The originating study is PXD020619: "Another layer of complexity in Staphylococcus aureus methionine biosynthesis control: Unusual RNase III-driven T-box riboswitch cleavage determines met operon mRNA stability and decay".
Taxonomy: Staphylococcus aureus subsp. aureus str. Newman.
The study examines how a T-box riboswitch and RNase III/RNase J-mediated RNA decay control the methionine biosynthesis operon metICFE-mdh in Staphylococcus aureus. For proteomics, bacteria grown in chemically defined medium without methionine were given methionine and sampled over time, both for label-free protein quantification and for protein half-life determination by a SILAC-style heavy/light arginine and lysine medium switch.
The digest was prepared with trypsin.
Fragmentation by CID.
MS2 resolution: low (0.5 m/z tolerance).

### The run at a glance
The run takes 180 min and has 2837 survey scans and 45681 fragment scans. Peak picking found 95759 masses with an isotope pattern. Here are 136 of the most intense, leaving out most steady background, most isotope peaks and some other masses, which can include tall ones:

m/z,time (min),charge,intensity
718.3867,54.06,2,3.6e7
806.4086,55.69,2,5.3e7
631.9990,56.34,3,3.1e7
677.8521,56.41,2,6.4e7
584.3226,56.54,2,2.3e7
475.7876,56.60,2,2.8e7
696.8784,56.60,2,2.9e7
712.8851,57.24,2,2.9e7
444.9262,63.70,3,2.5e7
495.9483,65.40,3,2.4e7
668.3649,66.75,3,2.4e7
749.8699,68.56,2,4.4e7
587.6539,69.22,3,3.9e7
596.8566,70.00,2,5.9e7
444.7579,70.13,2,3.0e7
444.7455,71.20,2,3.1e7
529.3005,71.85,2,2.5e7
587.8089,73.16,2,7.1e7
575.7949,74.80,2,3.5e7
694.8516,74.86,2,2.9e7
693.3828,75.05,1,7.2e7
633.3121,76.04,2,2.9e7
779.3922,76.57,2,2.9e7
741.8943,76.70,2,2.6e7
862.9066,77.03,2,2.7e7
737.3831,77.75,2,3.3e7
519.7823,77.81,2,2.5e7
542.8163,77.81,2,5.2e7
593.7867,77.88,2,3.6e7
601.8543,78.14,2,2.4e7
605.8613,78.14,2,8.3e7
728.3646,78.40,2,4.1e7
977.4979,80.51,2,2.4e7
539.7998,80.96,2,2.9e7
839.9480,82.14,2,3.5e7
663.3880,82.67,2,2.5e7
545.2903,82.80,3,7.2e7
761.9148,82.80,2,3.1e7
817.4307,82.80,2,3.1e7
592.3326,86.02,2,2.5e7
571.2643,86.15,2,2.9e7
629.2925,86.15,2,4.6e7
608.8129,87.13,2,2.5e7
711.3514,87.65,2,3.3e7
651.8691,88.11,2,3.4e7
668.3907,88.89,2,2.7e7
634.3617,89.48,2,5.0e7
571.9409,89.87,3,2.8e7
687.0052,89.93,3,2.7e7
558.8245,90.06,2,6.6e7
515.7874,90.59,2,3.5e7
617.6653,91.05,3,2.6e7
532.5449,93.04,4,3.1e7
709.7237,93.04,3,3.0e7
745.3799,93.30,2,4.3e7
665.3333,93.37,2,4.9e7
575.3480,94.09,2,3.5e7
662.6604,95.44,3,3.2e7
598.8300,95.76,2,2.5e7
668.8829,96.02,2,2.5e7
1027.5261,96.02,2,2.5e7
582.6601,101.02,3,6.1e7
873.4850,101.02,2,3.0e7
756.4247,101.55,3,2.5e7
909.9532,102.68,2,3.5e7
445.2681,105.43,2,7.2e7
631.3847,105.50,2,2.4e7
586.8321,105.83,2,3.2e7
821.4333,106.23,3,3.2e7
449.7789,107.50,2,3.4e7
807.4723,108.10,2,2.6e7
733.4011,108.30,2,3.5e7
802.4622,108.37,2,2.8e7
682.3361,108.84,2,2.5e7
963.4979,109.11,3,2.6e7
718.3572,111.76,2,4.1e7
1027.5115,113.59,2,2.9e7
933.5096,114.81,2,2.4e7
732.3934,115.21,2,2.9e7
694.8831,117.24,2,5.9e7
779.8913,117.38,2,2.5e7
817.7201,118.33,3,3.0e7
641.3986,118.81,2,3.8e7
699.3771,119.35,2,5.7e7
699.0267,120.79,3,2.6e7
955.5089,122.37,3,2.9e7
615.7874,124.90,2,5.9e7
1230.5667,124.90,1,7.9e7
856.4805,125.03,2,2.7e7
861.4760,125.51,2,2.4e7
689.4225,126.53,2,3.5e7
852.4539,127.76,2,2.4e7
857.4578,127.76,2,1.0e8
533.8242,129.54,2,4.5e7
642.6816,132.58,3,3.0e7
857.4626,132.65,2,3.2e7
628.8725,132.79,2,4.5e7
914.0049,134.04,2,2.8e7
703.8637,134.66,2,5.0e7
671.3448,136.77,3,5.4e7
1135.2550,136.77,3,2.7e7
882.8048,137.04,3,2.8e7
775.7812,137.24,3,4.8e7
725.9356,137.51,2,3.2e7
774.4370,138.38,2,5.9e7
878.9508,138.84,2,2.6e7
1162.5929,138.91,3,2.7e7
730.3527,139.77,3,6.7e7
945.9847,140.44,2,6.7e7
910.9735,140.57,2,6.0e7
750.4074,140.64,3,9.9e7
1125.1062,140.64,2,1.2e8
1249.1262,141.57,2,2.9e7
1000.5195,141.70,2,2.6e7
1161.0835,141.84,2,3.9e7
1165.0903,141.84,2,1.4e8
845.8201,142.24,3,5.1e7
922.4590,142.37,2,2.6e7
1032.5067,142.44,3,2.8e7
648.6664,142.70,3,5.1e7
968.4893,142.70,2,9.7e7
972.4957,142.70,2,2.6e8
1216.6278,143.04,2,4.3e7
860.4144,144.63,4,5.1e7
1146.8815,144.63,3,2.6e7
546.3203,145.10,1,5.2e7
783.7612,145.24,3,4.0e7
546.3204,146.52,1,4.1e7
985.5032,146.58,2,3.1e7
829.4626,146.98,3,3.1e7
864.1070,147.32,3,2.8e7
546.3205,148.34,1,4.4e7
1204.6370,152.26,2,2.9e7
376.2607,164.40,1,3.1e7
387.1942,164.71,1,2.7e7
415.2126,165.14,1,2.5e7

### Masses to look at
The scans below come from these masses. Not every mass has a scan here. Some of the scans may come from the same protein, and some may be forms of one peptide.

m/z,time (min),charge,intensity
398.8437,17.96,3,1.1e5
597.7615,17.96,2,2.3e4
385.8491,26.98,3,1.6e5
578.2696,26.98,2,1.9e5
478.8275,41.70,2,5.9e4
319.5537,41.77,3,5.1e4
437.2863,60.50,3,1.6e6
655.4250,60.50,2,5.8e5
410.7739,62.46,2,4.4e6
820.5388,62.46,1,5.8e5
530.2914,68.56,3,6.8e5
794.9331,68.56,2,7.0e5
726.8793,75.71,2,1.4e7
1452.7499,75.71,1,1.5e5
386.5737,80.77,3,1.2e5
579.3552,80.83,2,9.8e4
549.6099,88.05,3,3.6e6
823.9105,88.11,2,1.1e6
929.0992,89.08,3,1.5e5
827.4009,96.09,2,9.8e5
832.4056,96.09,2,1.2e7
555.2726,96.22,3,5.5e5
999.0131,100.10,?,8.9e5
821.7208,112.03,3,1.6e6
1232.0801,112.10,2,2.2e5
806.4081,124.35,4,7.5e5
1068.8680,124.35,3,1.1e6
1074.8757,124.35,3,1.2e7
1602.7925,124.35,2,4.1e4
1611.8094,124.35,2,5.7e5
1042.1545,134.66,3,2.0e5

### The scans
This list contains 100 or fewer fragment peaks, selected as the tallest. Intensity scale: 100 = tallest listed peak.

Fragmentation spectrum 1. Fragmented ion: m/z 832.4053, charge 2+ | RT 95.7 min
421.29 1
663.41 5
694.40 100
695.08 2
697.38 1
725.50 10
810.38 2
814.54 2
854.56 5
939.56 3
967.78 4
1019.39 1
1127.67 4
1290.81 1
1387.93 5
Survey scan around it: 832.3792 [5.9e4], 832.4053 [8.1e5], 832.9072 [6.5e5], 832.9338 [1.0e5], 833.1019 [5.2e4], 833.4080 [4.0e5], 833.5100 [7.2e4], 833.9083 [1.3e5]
Ions assigned: 725.50 y7, 854.56 y8 +E, 967.78 y9 +I, 1127.67 y10 +C(+57.02), 1290.81 y11 +Y, 1387.93 y12 +P, 694.40 y12^2+, 697.38 b5, 810.38 b6 +I, 939.56 b7 +E
Candidate sequences:
1. YIPYC(+57.02)IEPSLGADR(+10.01): very likely, 90%
Protein: Glycine--tRNA ligase (glyQS, A6QHA8)

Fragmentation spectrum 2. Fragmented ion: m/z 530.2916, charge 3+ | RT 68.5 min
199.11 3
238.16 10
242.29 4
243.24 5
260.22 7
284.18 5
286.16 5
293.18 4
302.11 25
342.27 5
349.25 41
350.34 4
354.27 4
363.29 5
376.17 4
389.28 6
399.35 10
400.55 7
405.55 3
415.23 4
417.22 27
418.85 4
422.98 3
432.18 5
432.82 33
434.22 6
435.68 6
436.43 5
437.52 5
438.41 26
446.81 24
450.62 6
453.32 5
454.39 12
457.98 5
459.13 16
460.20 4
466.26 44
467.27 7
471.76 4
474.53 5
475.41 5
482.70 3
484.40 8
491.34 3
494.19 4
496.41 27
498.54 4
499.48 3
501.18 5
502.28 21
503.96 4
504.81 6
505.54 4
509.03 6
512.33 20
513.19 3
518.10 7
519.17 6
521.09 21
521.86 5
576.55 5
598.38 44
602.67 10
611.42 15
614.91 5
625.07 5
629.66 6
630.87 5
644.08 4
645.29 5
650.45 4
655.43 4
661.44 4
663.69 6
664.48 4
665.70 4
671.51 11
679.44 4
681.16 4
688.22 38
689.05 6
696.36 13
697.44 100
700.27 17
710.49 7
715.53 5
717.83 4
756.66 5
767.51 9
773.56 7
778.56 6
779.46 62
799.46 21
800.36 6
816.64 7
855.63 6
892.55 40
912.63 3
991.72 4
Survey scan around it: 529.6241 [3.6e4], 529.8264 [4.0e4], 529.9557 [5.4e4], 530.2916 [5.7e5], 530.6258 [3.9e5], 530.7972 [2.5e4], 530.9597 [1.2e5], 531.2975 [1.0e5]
Ions assigned: 242.29 y2 +SK(+8.01), 438.41 y4 +PV, 598.38 y5 +C(+57.02), 697.44 y6 +V, 349.25 y6^2+, 363.29 b3 +K(+8.01)II, 779.46 b7, 892.55 b8 +I, 446.81 b8^2+, 496.41 b9^2+ +V, 679.44 y6-H2O
Candidate sequences:
1. K(+8.01)IIDDEGIVC(+57.02)PVSK(+8.01): near certain, 99%
Protein: Glycine--tRNA ligase (glyQS, A6QHA8)

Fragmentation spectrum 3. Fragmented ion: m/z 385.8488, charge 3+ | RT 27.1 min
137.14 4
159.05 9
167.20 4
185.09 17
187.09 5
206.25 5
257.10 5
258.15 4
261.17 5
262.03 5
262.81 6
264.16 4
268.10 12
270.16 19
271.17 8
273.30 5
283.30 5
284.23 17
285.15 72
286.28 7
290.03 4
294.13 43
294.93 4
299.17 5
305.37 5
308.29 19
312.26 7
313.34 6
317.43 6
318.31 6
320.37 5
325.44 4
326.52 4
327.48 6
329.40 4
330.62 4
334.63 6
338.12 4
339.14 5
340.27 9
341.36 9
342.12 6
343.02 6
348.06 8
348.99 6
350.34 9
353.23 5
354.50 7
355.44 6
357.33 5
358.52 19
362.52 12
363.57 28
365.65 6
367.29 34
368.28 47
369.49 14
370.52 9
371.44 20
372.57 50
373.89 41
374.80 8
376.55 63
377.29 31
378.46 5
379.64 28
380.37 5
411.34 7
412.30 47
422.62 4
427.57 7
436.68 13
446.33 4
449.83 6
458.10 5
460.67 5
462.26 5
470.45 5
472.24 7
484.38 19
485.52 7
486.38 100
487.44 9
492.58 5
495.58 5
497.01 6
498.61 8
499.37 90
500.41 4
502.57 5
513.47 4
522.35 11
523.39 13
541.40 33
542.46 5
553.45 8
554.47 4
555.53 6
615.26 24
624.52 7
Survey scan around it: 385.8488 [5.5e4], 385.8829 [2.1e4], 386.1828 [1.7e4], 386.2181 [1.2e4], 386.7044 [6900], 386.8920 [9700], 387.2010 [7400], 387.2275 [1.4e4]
Ions assigned: 185.09 y1 +R(+10.01), 284.23 y2 +V, 412.30 y3 +Q, 541.40 y4 +E, 484.38 b4, 615.26 b5 +M, 308.29 b5^2+, 372.57 b6^2+ +E, 436.68 b7^2+ +Q, 486.38 b8^2+ +V, 485.52 b4 M+1, 542.46 y4 M+1
Candidate sequences:
1. DR(+10.01)DSMEQVR(+10.01): very likely, 95%
Protein: Glycine--tRNA ligase (glyQS, A6QHA8)

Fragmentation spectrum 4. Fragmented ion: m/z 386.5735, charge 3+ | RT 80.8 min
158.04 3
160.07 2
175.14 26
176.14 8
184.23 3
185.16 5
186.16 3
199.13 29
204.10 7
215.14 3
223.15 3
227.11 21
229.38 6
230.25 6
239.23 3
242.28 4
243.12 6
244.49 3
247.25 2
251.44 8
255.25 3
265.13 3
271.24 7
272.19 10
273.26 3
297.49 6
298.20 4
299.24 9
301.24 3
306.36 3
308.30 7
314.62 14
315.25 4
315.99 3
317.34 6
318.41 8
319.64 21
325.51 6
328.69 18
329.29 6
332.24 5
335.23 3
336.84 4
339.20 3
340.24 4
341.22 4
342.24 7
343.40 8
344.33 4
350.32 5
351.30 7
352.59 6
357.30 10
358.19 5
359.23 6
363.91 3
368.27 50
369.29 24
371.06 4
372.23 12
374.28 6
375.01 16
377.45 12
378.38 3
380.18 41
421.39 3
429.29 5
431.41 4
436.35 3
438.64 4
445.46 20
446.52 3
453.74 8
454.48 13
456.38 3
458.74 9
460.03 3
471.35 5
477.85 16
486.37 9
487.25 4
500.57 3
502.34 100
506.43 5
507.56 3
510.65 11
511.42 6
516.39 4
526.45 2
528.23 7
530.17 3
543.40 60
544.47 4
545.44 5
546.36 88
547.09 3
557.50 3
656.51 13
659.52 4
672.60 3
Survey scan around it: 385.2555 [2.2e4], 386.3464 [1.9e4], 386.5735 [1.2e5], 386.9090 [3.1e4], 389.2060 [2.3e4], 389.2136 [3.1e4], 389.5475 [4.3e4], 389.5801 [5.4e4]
Ions assigned: 317.34 y3 +IGK, 445.46 y4 +Q, 502.34 y5 +G, 458.74 y9^2+, 242.28 b2 +KL, 486.37 b4 +PF, 543.40 b5 +G, 272.19 b5^2+, 656.51 b6 +I, 328.69 b6^2+, 357.30 b7^2+ +G, 477.85 b9^2+ +QI, 299.24 y3-H2O, 446.52 y4 M+1, 544.47 b5 M+1
Candidate sequences:
1. KLPFGIGQIGK: near certain, 99%
Protein: Glycine--tRNA ligase (glyQS, A6QHA8)

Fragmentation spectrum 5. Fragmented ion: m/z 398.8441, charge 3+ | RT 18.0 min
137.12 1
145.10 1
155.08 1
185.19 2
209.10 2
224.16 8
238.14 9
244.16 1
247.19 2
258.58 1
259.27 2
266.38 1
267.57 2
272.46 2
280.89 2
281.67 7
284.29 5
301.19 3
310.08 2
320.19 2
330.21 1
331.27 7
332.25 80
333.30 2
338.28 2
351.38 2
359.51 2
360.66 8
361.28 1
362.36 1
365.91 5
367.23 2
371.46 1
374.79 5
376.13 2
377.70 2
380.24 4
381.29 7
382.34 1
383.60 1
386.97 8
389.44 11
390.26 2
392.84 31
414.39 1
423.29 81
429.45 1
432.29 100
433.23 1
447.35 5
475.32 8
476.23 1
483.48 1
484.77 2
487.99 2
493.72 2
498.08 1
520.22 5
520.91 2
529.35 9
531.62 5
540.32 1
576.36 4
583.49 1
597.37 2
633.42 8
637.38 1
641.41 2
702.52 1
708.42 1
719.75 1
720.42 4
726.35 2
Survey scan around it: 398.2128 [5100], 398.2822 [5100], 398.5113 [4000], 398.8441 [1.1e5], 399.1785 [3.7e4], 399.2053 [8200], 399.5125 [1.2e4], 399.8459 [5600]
Ions assigned: 185.19 y1 +R(+10.01), 332.25 y2 +F, 447.35 y3 +D, 224.16 y3^2+, 576.36 y4 +E, 633.42 y5 +G, 720.42 y6 +S, 360.66 y6^2+, 529.35 y9^2+ +AEH, 475.32 b4, 238.14 b4^2+, 281.67 b5^2+ +S, 374.79 b7^2+ +GE, 432.29 b8^2+ +D, 320.19 b3-H2O, 423.29 b8-H2O^2+, 392.84 prec-H2O^3+, 476.23 b4 M+1
Candidate sequences:
1. HAEHSGEDFR(+10.01): near certain, 99%
Protein: Glycine--tRNA ligase (glyQS, A6QHA8)

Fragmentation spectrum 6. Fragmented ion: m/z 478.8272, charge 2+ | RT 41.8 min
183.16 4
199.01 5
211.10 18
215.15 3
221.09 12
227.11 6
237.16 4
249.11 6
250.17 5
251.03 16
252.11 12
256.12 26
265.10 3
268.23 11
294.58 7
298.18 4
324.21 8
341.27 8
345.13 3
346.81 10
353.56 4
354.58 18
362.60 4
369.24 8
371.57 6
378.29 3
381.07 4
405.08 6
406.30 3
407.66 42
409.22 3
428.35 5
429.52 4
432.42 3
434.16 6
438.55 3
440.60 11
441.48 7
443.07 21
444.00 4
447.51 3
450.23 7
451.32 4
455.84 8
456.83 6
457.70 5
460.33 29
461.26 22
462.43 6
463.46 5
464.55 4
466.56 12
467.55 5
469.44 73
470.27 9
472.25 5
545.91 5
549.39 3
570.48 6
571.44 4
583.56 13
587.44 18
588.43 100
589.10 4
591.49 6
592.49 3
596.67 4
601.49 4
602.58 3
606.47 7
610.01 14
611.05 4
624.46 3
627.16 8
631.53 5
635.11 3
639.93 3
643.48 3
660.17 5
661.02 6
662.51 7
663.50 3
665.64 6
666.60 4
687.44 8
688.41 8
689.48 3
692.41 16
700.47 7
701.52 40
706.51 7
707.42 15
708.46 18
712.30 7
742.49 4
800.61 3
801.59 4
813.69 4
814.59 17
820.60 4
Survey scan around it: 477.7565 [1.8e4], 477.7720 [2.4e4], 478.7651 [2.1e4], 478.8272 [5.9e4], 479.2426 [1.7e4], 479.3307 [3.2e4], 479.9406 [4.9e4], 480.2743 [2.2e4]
Ions assigned: 378.29 y3 +SK(+8.01)K(+8.01), 588.43 y5 +PL, 701.52 y6 +L, 814.59 y7 +I, 407.66 y7^2+, 256.12 b3 +AAI, 369.24 b4 +L, 341.27 a4, 469.44 prec-H2O^2+
Candidate sequences:
1. AAILPLSK(+8.01)K(+8.01): near certain, 99%
Protein: Glycine--tRNA ligase (glyQS, A6QHA8)

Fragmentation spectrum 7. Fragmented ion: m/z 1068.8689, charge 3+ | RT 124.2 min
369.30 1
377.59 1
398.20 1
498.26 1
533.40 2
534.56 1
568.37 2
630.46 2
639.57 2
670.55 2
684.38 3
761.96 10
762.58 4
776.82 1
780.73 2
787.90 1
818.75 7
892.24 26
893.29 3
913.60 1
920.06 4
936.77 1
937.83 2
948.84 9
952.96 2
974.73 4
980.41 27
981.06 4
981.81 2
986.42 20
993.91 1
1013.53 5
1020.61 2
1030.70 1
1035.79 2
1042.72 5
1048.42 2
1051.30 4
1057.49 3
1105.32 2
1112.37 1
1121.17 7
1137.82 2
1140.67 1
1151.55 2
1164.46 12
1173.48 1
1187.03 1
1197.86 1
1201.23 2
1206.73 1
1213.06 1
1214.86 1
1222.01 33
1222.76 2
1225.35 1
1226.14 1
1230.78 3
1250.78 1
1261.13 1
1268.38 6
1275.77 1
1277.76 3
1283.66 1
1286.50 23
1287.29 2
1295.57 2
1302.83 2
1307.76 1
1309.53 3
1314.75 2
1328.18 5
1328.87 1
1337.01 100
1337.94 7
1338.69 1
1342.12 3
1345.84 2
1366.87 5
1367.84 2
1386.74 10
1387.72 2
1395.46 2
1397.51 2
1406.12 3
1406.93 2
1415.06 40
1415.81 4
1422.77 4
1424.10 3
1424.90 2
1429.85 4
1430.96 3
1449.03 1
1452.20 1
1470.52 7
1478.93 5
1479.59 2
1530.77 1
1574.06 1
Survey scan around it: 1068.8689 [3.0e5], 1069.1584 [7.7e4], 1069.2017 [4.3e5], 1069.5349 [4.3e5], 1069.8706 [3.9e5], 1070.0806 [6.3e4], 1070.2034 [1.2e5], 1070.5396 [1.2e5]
Ions assigned: 1366.87 y12, 761.96 y13^2+ +R, 818.75 y14^2+ +L, 892.24 y15^2+ +F, 948.84 y16^2+ +I, 1164.46 y20^2+, 1222.01 y21^2+ +D, 1286.50 y22^2+ +E, 1337.01 y23^2+ +T, 1415.06 y25^2+ +GV, 1478.93 y26^2+ +Q, 986.42 y26^3+, 533.40 b5, 1309.53 b12, 1422.77 b13 +I, 920.06 b16^2+ +FLR, 1268.38 b23^2+, 980.41 y26-H2O^3+, 1367.84 y12 M+1
Candidate sequences:
1. TFQGVTEDSTNEIFLRPETAQGIFVNYK: near certain, 99%
Protein: Glycine--tRNA ligase (glyQS, A6QHA8)

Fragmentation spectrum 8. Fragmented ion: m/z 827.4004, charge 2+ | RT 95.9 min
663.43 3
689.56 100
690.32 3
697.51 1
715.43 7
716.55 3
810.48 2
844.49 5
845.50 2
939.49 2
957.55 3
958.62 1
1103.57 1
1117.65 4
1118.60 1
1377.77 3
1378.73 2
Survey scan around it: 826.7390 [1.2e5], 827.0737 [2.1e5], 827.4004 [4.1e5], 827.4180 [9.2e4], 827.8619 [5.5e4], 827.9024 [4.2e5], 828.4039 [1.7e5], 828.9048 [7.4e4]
Compared with scan 1, the neutral mass is about 10.01 Da lighter. Shared peaks include scan 1's b6. Moved by the same mass: scan 1's y7 to 715.43, y8 to 844.49, y9 to 957.55, y10 to 1117.65, y12 to 1377.77.
Ions assigned: 715.43 y7, 844.49 y8 +E, 957.55 y9 +I, 1117.65 y10 +C(+57.02), 1377.77 y12 +PY, 689.56 y12^2+, 810.48 b6, 716.55 y7 M+1, 845.50 y8 M+1, 958.62 y9 M+1, 1118.60 y10 M+1, 1378.73 y12 M+1
Candidate sequences:
1. YIPYC(+57.02)IEPSLGADR: very likely, 90%
Protein: Glycine--tRNA ligase (glyQS, A6QHA8)

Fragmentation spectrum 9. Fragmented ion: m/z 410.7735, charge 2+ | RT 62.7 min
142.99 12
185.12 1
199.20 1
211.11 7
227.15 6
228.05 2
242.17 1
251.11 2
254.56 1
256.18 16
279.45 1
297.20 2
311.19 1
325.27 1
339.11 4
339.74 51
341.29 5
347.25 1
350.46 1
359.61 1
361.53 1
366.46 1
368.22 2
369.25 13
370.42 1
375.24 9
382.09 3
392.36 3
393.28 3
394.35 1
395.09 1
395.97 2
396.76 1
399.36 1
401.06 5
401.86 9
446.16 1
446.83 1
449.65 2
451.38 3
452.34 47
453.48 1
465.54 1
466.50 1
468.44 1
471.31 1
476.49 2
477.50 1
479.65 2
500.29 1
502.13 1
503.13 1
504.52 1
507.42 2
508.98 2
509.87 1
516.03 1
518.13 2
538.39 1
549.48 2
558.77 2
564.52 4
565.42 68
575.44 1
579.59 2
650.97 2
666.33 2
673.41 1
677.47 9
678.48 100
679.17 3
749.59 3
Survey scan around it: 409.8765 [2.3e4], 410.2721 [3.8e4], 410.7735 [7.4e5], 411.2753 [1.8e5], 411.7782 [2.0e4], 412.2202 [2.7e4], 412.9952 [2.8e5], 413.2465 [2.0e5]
Compared with scan 6, this peptide measures about 136.11 Da lighter. The peaks in common include that scan's b3 and b4. Moved by the same mass, divided by the ion's charge: scan 6's y5 to 452.34 (y4 here), y6 to 565.42 (y5 here), y7 to 678.48 (y6 here), y7^2+ to 339.74 (y6^2+ here).
Ions assigned: 452.34 y4, 565.42 y5 +L, 678.48 y6 +I, 339.74 y6^2+, 749.59 y7 +A, 375.24 y7^2+, 142.99 b2 +AA, 256.18 b3 +I, 369.25 b4 +L, 341.29 a4, 401.86 prec-H2O^2+, 370.42 b4 M+1, 453.48 y4 M+1
Candidate sequences:
1. AAILPLSK(+8.01): near certain, 99%
Protein: Glycine--tRNA ligase (glyQS, A6QHA8)

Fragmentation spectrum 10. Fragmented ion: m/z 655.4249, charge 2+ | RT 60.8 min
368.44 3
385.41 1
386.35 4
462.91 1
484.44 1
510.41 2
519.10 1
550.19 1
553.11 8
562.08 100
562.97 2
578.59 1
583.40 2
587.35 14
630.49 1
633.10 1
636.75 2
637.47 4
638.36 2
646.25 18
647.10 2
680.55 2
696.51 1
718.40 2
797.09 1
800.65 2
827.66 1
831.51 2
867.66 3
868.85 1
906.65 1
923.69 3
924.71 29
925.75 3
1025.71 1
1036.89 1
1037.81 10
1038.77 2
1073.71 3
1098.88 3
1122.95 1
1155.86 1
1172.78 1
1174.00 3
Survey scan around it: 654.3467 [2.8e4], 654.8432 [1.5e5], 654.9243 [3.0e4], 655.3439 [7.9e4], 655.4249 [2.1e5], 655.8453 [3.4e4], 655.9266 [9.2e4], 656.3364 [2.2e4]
Ions assigned: 510.41 y5, 924.71 y9, 1037.81 y10 +L, 1174.00 y11 +K(+8.01), 587.35 y11^2+, 386.35 b3 +K(+8.01)K(+8.01)L, 800.65 b7, 1098.88 b10 +GQI, 368.44 b3-H2O, 646.25 prec-H2O^2+, 925.75 y9 M+1, 1038.77 y10 M+1
Candidate sequences:
1. K(+8.01)K(+8.01)LPFGIGQIGK(+8.01): near certain, 99%
Protein: Glycine--tRNA ligase (glyQS, A6QHA8)

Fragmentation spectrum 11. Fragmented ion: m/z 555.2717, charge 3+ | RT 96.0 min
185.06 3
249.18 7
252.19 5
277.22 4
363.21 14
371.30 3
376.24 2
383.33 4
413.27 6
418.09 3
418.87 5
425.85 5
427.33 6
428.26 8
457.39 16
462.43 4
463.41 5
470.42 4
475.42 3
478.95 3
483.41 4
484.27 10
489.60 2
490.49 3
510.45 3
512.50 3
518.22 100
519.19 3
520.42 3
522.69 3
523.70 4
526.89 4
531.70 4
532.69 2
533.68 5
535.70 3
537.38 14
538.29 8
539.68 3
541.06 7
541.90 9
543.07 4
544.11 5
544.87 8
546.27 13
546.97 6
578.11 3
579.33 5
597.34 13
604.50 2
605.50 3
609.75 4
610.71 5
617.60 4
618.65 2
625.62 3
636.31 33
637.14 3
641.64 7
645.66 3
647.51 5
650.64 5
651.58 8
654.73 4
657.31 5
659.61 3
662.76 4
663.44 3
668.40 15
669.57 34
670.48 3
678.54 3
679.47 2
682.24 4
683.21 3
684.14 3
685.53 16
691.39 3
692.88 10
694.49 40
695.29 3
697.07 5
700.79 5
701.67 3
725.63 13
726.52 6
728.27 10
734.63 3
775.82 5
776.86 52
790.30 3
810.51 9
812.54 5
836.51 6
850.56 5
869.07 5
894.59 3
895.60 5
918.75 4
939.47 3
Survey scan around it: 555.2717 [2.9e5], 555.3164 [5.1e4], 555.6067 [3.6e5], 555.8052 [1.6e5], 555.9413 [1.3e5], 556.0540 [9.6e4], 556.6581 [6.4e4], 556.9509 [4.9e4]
The same neutral mass as scan 1, at another charge and at about the same time. Recurring here: scan 1's b6, b7 and y12^2+.
Ions assigned: 371.30 y3 +ADR(+10.01), 428.26 y4 +G, 363.21 y7^2+ +PSL, 484.27 y9^2+ +IE, 694.49 y12^2+ +PYC(+57.02), 277.22 b2 +YI, 537.38 b4 +PY, 810.51 b6 +C(+57.02)I, 939.47 b7 +E, 685.53 y12-H2O^2+
Candidate sequences:
1. YIPYC(+57.02)IEPSLGADR(+10.01): near certain, 99%
Protein: Glycine--tRNA ligase (glyQS, A6QHA8)

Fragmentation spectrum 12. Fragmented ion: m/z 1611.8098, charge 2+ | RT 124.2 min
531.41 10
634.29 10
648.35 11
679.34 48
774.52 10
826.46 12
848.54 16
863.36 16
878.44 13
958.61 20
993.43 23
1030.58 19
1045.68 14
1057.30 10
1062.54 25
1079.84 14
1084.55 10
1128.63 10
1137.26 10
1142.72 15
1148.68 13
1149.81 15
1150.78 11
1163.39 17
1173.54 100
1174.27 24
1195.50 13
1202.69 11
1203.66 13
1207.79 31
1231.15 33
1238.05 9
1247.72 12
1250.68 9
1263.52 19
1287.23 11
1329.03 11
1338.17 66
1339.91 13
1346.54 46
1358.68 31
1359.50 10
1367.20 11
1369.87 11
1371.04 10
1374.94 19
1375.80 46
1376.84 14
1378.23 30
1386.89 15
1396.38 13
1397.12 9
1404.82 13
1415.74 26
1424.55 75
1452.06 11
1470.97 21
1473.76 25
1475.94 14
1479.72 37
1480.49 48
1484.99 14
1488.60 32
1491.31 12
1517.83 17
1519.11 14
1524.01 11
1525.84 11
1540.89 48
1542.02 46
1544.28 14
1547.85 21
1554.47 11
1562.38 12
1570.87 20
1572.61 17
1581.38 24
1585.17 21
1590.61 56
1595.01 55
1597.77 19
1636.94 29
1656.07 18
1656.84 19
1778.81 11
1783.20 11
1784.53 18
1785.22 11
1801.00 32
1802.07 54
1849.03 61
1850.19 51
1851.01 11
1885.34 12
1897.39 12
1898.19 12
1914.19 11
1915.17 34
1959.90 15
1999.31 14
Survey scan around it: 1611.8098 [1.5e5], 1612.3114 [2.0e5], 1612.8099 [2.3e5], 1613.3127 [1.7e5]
Ions assigned: 531.41 y4, 848.54 y7 +GIF, 1148.68 y10 +TAQ, 1374.94 y12 +PE, 1540.89 y13 +R(+10.01), 1801.00 y15 +FL, 1914.19 y16 +I, 1173.54 y20^2+, 634.29 b6, 878.44 b8 +ED, 1849.03 b16, 774.52 y6-NH3, 958.61 y8-H2O, 1030.58 y9-NH3, 1636.94 y14-NH3, 1163.39 b11-NH3, 1404.82 b13-H2O, 1542.02 y13 M+1, 1850.19 b16 M+1
Candidate sequences:
1. TFQGVTEDSTNEIFLR(+10.01)PETAQGIFVNYK(+8.01): very likely, 85%
Protein: Glycine--tRNA ligase (glyQS, A6QHA8)

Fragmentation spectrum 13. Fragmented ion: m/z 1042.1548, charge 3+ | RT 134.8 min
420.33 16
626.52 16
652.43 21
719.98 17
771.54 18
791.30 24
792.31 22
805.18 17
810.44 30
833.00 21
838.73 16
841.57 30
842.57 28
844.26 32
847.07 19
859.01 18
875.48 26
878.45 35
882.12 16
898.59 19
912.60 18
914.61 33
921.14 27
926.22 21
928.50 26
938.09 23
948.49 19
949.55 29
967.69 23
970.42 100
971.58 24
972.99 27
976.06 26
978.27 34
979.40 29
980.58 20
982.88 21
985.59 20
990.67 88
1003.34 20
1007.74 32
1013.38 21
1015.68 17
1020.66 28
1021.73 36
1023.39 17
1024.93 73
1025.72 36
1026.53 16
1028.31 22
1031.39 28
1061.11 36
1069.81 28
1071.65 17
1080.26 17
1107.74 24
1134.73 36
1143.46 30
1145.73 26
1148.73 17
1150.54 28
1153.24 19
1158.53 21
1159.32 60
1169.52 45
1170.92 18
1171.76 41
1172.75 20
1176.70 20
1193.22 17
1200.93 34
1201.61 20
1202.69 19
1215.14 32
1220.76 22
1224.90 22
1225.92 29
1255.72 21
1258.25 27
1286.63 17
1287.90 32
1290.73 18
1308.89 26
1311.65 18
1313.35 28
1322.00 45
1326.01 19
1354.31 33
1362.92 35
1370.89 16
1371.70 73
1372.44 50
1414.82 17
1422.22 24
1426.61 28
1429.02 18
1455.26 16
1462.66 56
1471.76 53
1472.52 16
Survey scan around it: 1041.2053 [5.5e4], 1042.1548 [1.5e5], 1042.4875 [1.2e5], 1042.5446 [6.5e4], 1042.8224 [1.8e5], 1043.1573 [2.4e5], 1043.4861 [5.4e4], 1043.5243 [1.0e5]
Ions assigned: 841.57 y7, 970.42 y8 +E, 898.59 y15^2+, 1028.31 y17^2+ +C(+57.02)V, 652.43 b5, 810.44 b7 +GT, 847.07 b14^2+, 978.27 b16^2+ +FD, 1021.73 b17^2+ +S, 1370.89 b23^2+, 971.58 y8 M+1
Candidate sequences:
1. R(+10.01)QDEIGTPYC(+57.02)VTFDFDSLEDNQVTVR(+10.01): toss-up, 45%
Protein: Glycine--tRNA ligase (glyQS, A6QHA8), if the peptide is right

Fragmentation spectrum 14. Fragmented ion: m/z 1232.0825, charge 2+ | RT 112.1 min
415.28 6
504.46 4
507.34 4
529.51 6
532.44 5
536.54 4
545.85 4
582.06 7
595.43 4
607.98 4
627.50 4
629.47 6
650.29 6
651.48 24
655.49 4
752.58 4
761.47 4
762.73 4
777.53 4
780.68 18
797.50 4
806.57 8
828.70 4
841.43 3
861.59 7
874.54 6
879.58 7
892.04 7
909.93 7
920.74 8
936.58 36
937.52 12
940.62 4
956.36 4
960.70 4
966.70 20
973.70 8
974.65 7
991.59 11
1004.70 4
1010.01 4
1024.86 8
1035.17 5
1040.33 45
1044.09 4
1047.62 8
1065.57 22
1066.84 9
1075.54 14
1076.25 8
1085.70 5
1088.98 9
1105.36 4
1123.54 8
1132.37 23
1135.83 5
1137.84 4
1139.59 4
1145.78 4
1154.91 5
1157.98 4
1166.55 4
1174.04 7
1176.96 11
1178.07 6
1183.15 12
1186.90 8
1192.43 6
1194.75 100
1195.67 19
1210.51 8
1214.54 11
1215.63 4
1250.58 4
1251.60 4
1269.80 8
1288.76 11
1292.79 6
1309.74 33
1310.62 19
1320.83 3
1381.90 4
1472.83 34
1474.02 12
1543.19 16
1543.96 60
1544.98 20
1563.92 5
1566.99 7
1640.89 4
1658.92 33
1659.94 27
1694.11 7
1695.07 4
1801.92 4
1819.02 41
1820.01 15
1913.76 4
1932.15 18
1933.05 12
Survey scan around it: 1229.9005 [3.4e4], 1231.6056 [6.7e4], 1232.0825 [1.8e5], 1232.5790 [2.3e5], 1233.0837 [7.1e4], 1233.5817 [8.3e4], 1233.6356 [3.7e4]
Ions assigned: 507.34 y4, 651.48 y6 +GS, 780.68 y7 +E, 879.58 y8 +V, 936.58 y9 +G, 1065.57 y10 +E, 1194.75 y11 +E, 1309.74 y12 +D, 655.49 y12^2+, 1472.83 y13 +Y, 1543.96 y14 +A, 1658.92 y15 +D, 1819.02 y16 +C(+57.02), 1932.15 y17 +L, 966.70 y17^2+, 1040.33 y18^2+ +F, 1075.54 y19^2+ +A, 1132.37 y20^2+ +L, 532.44 b5, 920.74 b8 +LC(+57.02)D, 991.59 b9 +A, 1154.91 b10 +Y, 1269.80 b11 +D, 861.59 y8-H2O, 1292.79 y12-NH3, 1640.89 y15-H2O, 1801.92 y16-NH3, 1066.84 y19-H2O^2+, 627.50 b6-H2O, 973.70 b9-H2O, 1566.99 b14-H2O, 504.46 a5, 777.53 a7, 937.52 y9 M+1, 1195.67 y11 M+1, 1310.62 y12 M+1, 1474.02 y13 M+1, 1544.98 y14 M+1, 1659.94 y15 M+1, 1820.01 y16 M+1, 1933.05 y17 M+1
Candidate sequences:
1. VTLAFLC(+57.02)DAYDEEGVEGSK(+8.01)DAR(+10.01): near certain, 99%
Protein: Glycine--tRNA ligase (glyQS, A6QHA8)

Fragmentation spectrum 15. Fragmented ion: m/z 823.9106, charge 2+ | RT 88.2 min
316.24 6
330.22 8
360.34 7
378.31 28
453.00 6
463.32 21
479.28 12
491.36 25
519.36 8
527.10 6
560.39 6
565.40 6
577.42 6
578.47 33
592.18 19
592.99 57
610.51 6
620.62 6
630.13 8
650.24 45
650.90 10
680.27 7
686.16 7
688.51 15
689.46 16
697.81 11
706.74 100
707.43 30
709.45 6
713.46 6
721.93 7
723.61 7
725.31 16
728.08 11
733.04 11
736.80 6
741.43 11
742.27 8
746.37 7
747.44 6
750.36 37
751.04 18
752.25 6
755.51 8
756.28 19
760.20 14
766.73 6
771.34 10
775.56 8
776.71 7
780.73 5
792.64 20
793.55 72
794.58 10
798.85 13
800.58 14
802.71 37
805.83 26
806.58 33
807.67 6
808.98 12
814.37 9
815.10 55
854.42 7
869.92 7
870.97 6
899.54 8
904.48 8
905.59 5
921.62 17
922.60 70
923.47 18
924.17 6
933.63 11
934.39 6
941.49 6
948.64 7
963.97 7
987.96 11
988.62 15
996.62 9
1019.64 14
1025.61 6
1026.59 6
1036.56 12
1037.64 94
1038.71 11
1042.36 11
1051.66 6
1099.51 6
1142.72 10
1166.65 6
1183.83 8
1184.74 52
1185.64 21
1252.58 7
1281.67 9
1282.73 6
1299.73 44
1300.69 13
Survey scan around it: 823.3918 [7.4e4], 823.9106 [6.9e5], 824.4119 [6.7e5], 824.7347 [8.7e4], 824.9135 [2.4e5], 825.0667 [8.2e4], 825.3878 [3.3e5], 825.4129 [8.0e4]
Ions assigned: 378.31 y3 +GK(+8.01)R(+10.01), 491.36 y4 +I, 578.47 y5 +S, 793.55 y7 +SQ, 922.60 y8 +E, 1037.64 y9 +D, 519.36 y9^2+, 1184.74 y10 +F, 592.99 y10^2+, 1299.73 y11 +D, 650.24 y11^2+, 750.36 y13^2+ +SI, 463.32 b4, 610.51 b5 +F, 725.31 b6 +D, 854.42 b7 +E, 941.49 b8 +S, 360.34 y3-H2O, 560.39 y5-H2O, 688.51 y6-H2O, 689.46 y6-NH3, 775.56 y7-H2O, 1019.64 y9-H2O, 1166.65 y10-H2O, 1281.67 y11-H2O, 330.22 b3-H2O, 1051.66 b9-H2O, 1252.58 b11-NH3, 815.10 prec-H2O^2+, 794.58 y7 M+1, 1038.71 y9 M+1, 1185.64 y10 M+1, 1300.69 y11 M+1
Candidate sequences:
1. FSIDFDESQSIGK(+8.01)R(+10.01): near certain, 99%
Protein: Glycine--tRNA ligase (glyQS, A6QHA8)

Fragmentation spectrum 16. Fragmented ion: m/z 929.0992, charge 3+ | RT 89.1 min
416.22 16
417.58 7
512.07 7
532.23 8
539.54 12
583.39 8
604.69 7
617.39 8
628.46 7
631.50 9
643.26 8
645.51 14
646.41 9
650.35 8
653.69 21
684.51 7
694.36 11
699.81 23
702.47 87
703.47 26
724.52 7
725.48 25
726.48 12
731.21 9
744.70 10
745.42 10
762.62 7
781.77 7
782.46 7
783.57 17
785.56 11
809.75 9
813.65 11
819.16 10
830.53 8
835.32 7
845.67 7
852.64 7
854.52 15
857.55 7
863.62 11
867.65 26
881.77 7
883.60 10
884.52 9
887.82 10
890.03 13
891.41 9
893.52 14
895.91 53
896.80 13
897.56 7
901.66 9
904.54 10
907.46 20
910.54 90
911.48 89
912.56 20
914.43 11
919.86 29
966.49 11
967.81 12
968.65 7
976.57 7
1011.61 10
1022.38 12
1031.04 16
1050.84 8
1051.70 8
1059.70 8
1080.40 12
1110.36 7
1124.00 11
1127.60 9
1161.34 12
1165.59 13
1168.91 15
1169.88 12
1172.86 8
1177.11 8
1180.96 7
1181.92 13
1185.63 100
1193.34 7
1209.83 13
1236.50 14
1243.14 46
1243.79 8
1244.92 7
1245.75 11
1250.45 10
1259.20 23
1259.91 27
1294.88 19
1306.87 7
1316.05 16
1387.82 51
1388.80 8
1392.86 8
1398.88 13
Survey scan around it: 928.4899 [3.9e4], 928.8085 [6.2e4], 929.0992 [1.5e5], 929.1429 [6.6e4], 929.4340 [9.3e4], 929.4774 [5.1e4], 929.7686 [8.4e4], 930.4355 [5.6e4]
Compared with scan 1, this peptide measures about 1121.48 Da heavier. Recurring here: scan 1's y7, y8, y10, y12 and y12^2+.
Ions assigned: 628.46 y6, 725.48 y7 +P, 854.52 y8 +E, 1127.60 y10 +C(+57.02)I, 1387.82 y12 +PY, 694.36 y12^2+, 1185.63 y20^2+, 1243.14 y21^2+ +D, 416.22 b3 +YHD, 857.55 b7, 1398.88 b11, 699.81 b11^2+, 966.49 b15^2+, 1031.04 b16^2+ +E, 1022.38 y17^2+ or b16-H2O^2+, 726.48 y7 M+1, 1388.80 y12 M+1
Candidate sequences:
1. YHDPETNEK(+8.01)YIPYC(+57.02)IEPSLGADR(+10.01): near certain, 99%
Protein: Glycine--tRNA ligase (glyQS, A6QHA8)

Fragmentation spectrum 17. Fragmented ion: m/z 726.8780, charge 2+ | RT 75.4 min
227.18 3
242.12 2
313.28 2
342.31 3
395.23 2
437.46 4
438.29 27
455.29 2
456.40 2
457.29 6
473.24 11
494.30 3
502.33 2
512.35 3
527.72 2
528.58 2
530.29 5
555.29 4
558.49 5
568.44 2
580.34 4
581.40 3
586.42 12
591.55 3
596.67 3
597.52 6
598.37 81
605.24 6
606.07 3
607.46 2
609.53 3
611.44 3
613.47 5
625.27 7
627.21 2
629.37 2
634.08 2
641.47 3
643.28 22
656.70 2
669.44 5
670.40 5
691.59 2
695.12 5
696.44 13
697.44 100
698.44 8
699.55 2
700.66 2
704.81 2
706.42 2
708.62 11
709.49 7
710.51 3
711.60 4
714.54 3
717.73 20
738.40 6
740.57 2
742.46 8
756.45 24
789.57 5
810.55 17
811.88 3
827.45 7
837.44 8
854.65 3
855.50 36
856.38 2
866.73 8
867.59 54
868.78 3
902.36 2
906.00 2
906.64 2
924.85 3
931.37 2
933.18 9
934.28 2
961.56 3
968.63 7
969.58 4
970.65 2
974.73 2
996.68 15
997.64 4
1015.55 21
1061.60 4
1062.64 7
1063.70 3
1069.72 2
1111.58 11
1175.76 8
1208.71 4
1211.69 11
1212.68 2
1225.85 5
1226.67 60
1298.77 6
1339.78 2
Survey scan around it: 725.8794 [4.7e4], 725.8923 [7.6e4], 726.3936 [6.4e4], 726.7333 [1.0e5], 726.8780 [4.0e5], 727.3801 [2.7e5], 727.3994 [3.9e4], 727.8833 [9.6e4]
Compared with scan 2, this peptide measures about 136.11 Da lighter. The peaks in common include that scan's y4, y5 and y6. Moved by the same mass: scan 2's b3 to 227.18 (b2 here), b7 to 643.28 (b6 here), b8 to 756.45 (b7 here).
Ions assigned: 438.29 y4, 598.37 y5 +C(+57.02), 697.44 y6 +V, 810.55 y7 +I, 867.59 y8 +G, 996.68 y9 +E, 1111.58 y10 +D, 1226.67 y11 +D, 1339.78 y12 +I, 227.18 b2 +II, 342.31 b3 +D, 457.29 b4 +D, 586.42 b5 +E, 643.28 b6 +G, 756.45 b7 +I, 855.50 b8 +V, 1015.55 b9 +C(+57.02), 1211.69 b11 +PV, 1298.77 b12 +S, 580.34 y5-H2O, 1208.71 y11-H2O, 625.27 b6-H2O, 738.40 b7-H2O, 837.44 b8-H2O, 717.73 prec-H2O^2+, 698.44 y6 M+1, 856.38 b8 M+1, 868.78 y8 M+1, 1212.68 b11 M+1
Candidate sequences:
1. IIDDEGIVC(+57.02)PVSK(+8.01): near certain, 99%
Protein: Glycine--tRNA ligase (glyQS, A6QHA8)

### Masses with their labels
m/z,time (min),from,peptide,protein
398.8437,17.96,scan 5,HAEHSGEDFR(+10.01),glyQS
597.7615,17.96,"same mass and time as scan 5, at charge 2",HAEHSGEDFR(+10.01),glyQS
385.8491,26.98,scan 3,DR(+10.01)DSMEQVR(+10.01),glyQS
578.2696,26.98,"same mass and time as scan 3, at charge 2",DR(+10.01)DSMEQVR(+10.01),glyQS
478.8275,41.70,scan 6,AAILPLSK(+8.01)K(+8.01),glyQS
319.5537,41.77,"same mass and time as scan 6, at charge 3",AAILPLSK(+8.01)K(+8.01),glyQS
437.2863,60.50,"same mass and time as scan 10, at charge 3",K(+8.01)K(+8.01)LPFGIGQIGK(+8.01),glyQS
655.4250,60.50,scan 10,K(+8.01)K(+8.01)LPFGIGQIGK(+8.01),glyQS
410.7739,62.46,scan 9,AAILPLSK(+8.01),glyQS
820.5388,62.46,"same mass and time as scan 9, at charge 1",AAILPLSK(+8.01),glyQS
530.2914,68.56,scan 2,K(+8.01)IIDDEGIVC(+57.02)PVSK(+8.01),glyQS
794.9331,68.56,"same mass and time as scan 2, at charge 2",K(+8.01)IIDDEGIVC(+57.02)PVSK(+8.01),glyQS
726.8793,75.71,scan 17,IIDDEGIVC(+57.02)PVSK(+8.01),glyQS
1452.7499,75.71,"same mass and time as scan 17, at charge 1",IIDDEGIVC(+57.02)PVSK(+8.01),glyQS
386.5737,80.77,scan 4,KLPFGIGQIGK,glyQS
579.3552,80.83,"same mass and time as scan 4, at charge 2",KLPFGIGQIGK,glyQS
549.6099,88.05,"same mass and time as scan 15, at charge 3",FSIDFDESQSIGK(+8.01)R(+10.01),glyQS
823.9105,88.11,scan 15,FSIDFDESQSIGK(+8.01)R(+10.01),glyQS
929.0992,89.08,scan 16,YHDPETNEK(+8.01)YIPYC(+57.02)IEPSLGADR(+10.01),glyQS
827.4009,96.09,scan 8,YIPYC(+57.02)IEPSLGADR,glyQS
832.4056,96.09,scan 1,YIPYC(+57.02)IEPSLGADR(+10.01),glyQS
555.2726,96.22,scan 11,YIPYC(+57.02)IEPSLGADR(+10.01),glyQS
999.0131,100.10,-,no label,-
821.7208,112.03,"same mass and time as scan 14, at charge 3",VTLAFLC(+57.02)DAYDEEGVEGSK(+8.01)DAR(+10.01),glyQS
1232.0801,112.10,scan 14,VTLAFLC(+57.02)DAYDEEGVEGSK(+8.01)DAR(+10.01),glyQS
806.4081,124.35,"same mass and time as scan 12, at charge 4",TFQGVTEDSTNEIFLR(+10.01)PETAQGIFVNYK(+8.01),glyQS
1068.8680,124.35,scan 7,TFQGVTEDSTNEIFLRPETAQGIFVNYK,glyQS
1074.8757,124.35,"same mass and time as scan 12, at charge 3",TFQGVTEDSTNEIFLR(+10.01)PETAQGIFVNYK(+8.01),glyQS
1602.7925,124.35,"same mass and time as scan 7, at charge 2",TFQGVTEDSTNEIFLRPETAQGIFVNYK,glyQS
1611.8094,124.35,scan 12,TFQGVTEDSTNEIFLR(+10.01)PETAQGIFVNYK(+8.01),glyQS
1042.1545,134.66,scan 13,R(+10.01)QDEIGTPYC(+57.02)VTFDFDSLEDNQVTVR(+10.01) (only a guess),"glyQS, if the peptide is right"

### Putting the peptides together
- Scans 1, 2, 3, 4, 5, 6, 7, 8, 9, 10, 11, 12, 14, 15, 16 and 17: 13 peptides of Glycine--tRNA ligase (glyQS, A6QHA8). These scans cover residues 128-141, 157-184, 192-203, 305-359, 373-381, 397-410 and 439-447 of its 463 residues. Scan 13 may belong here too.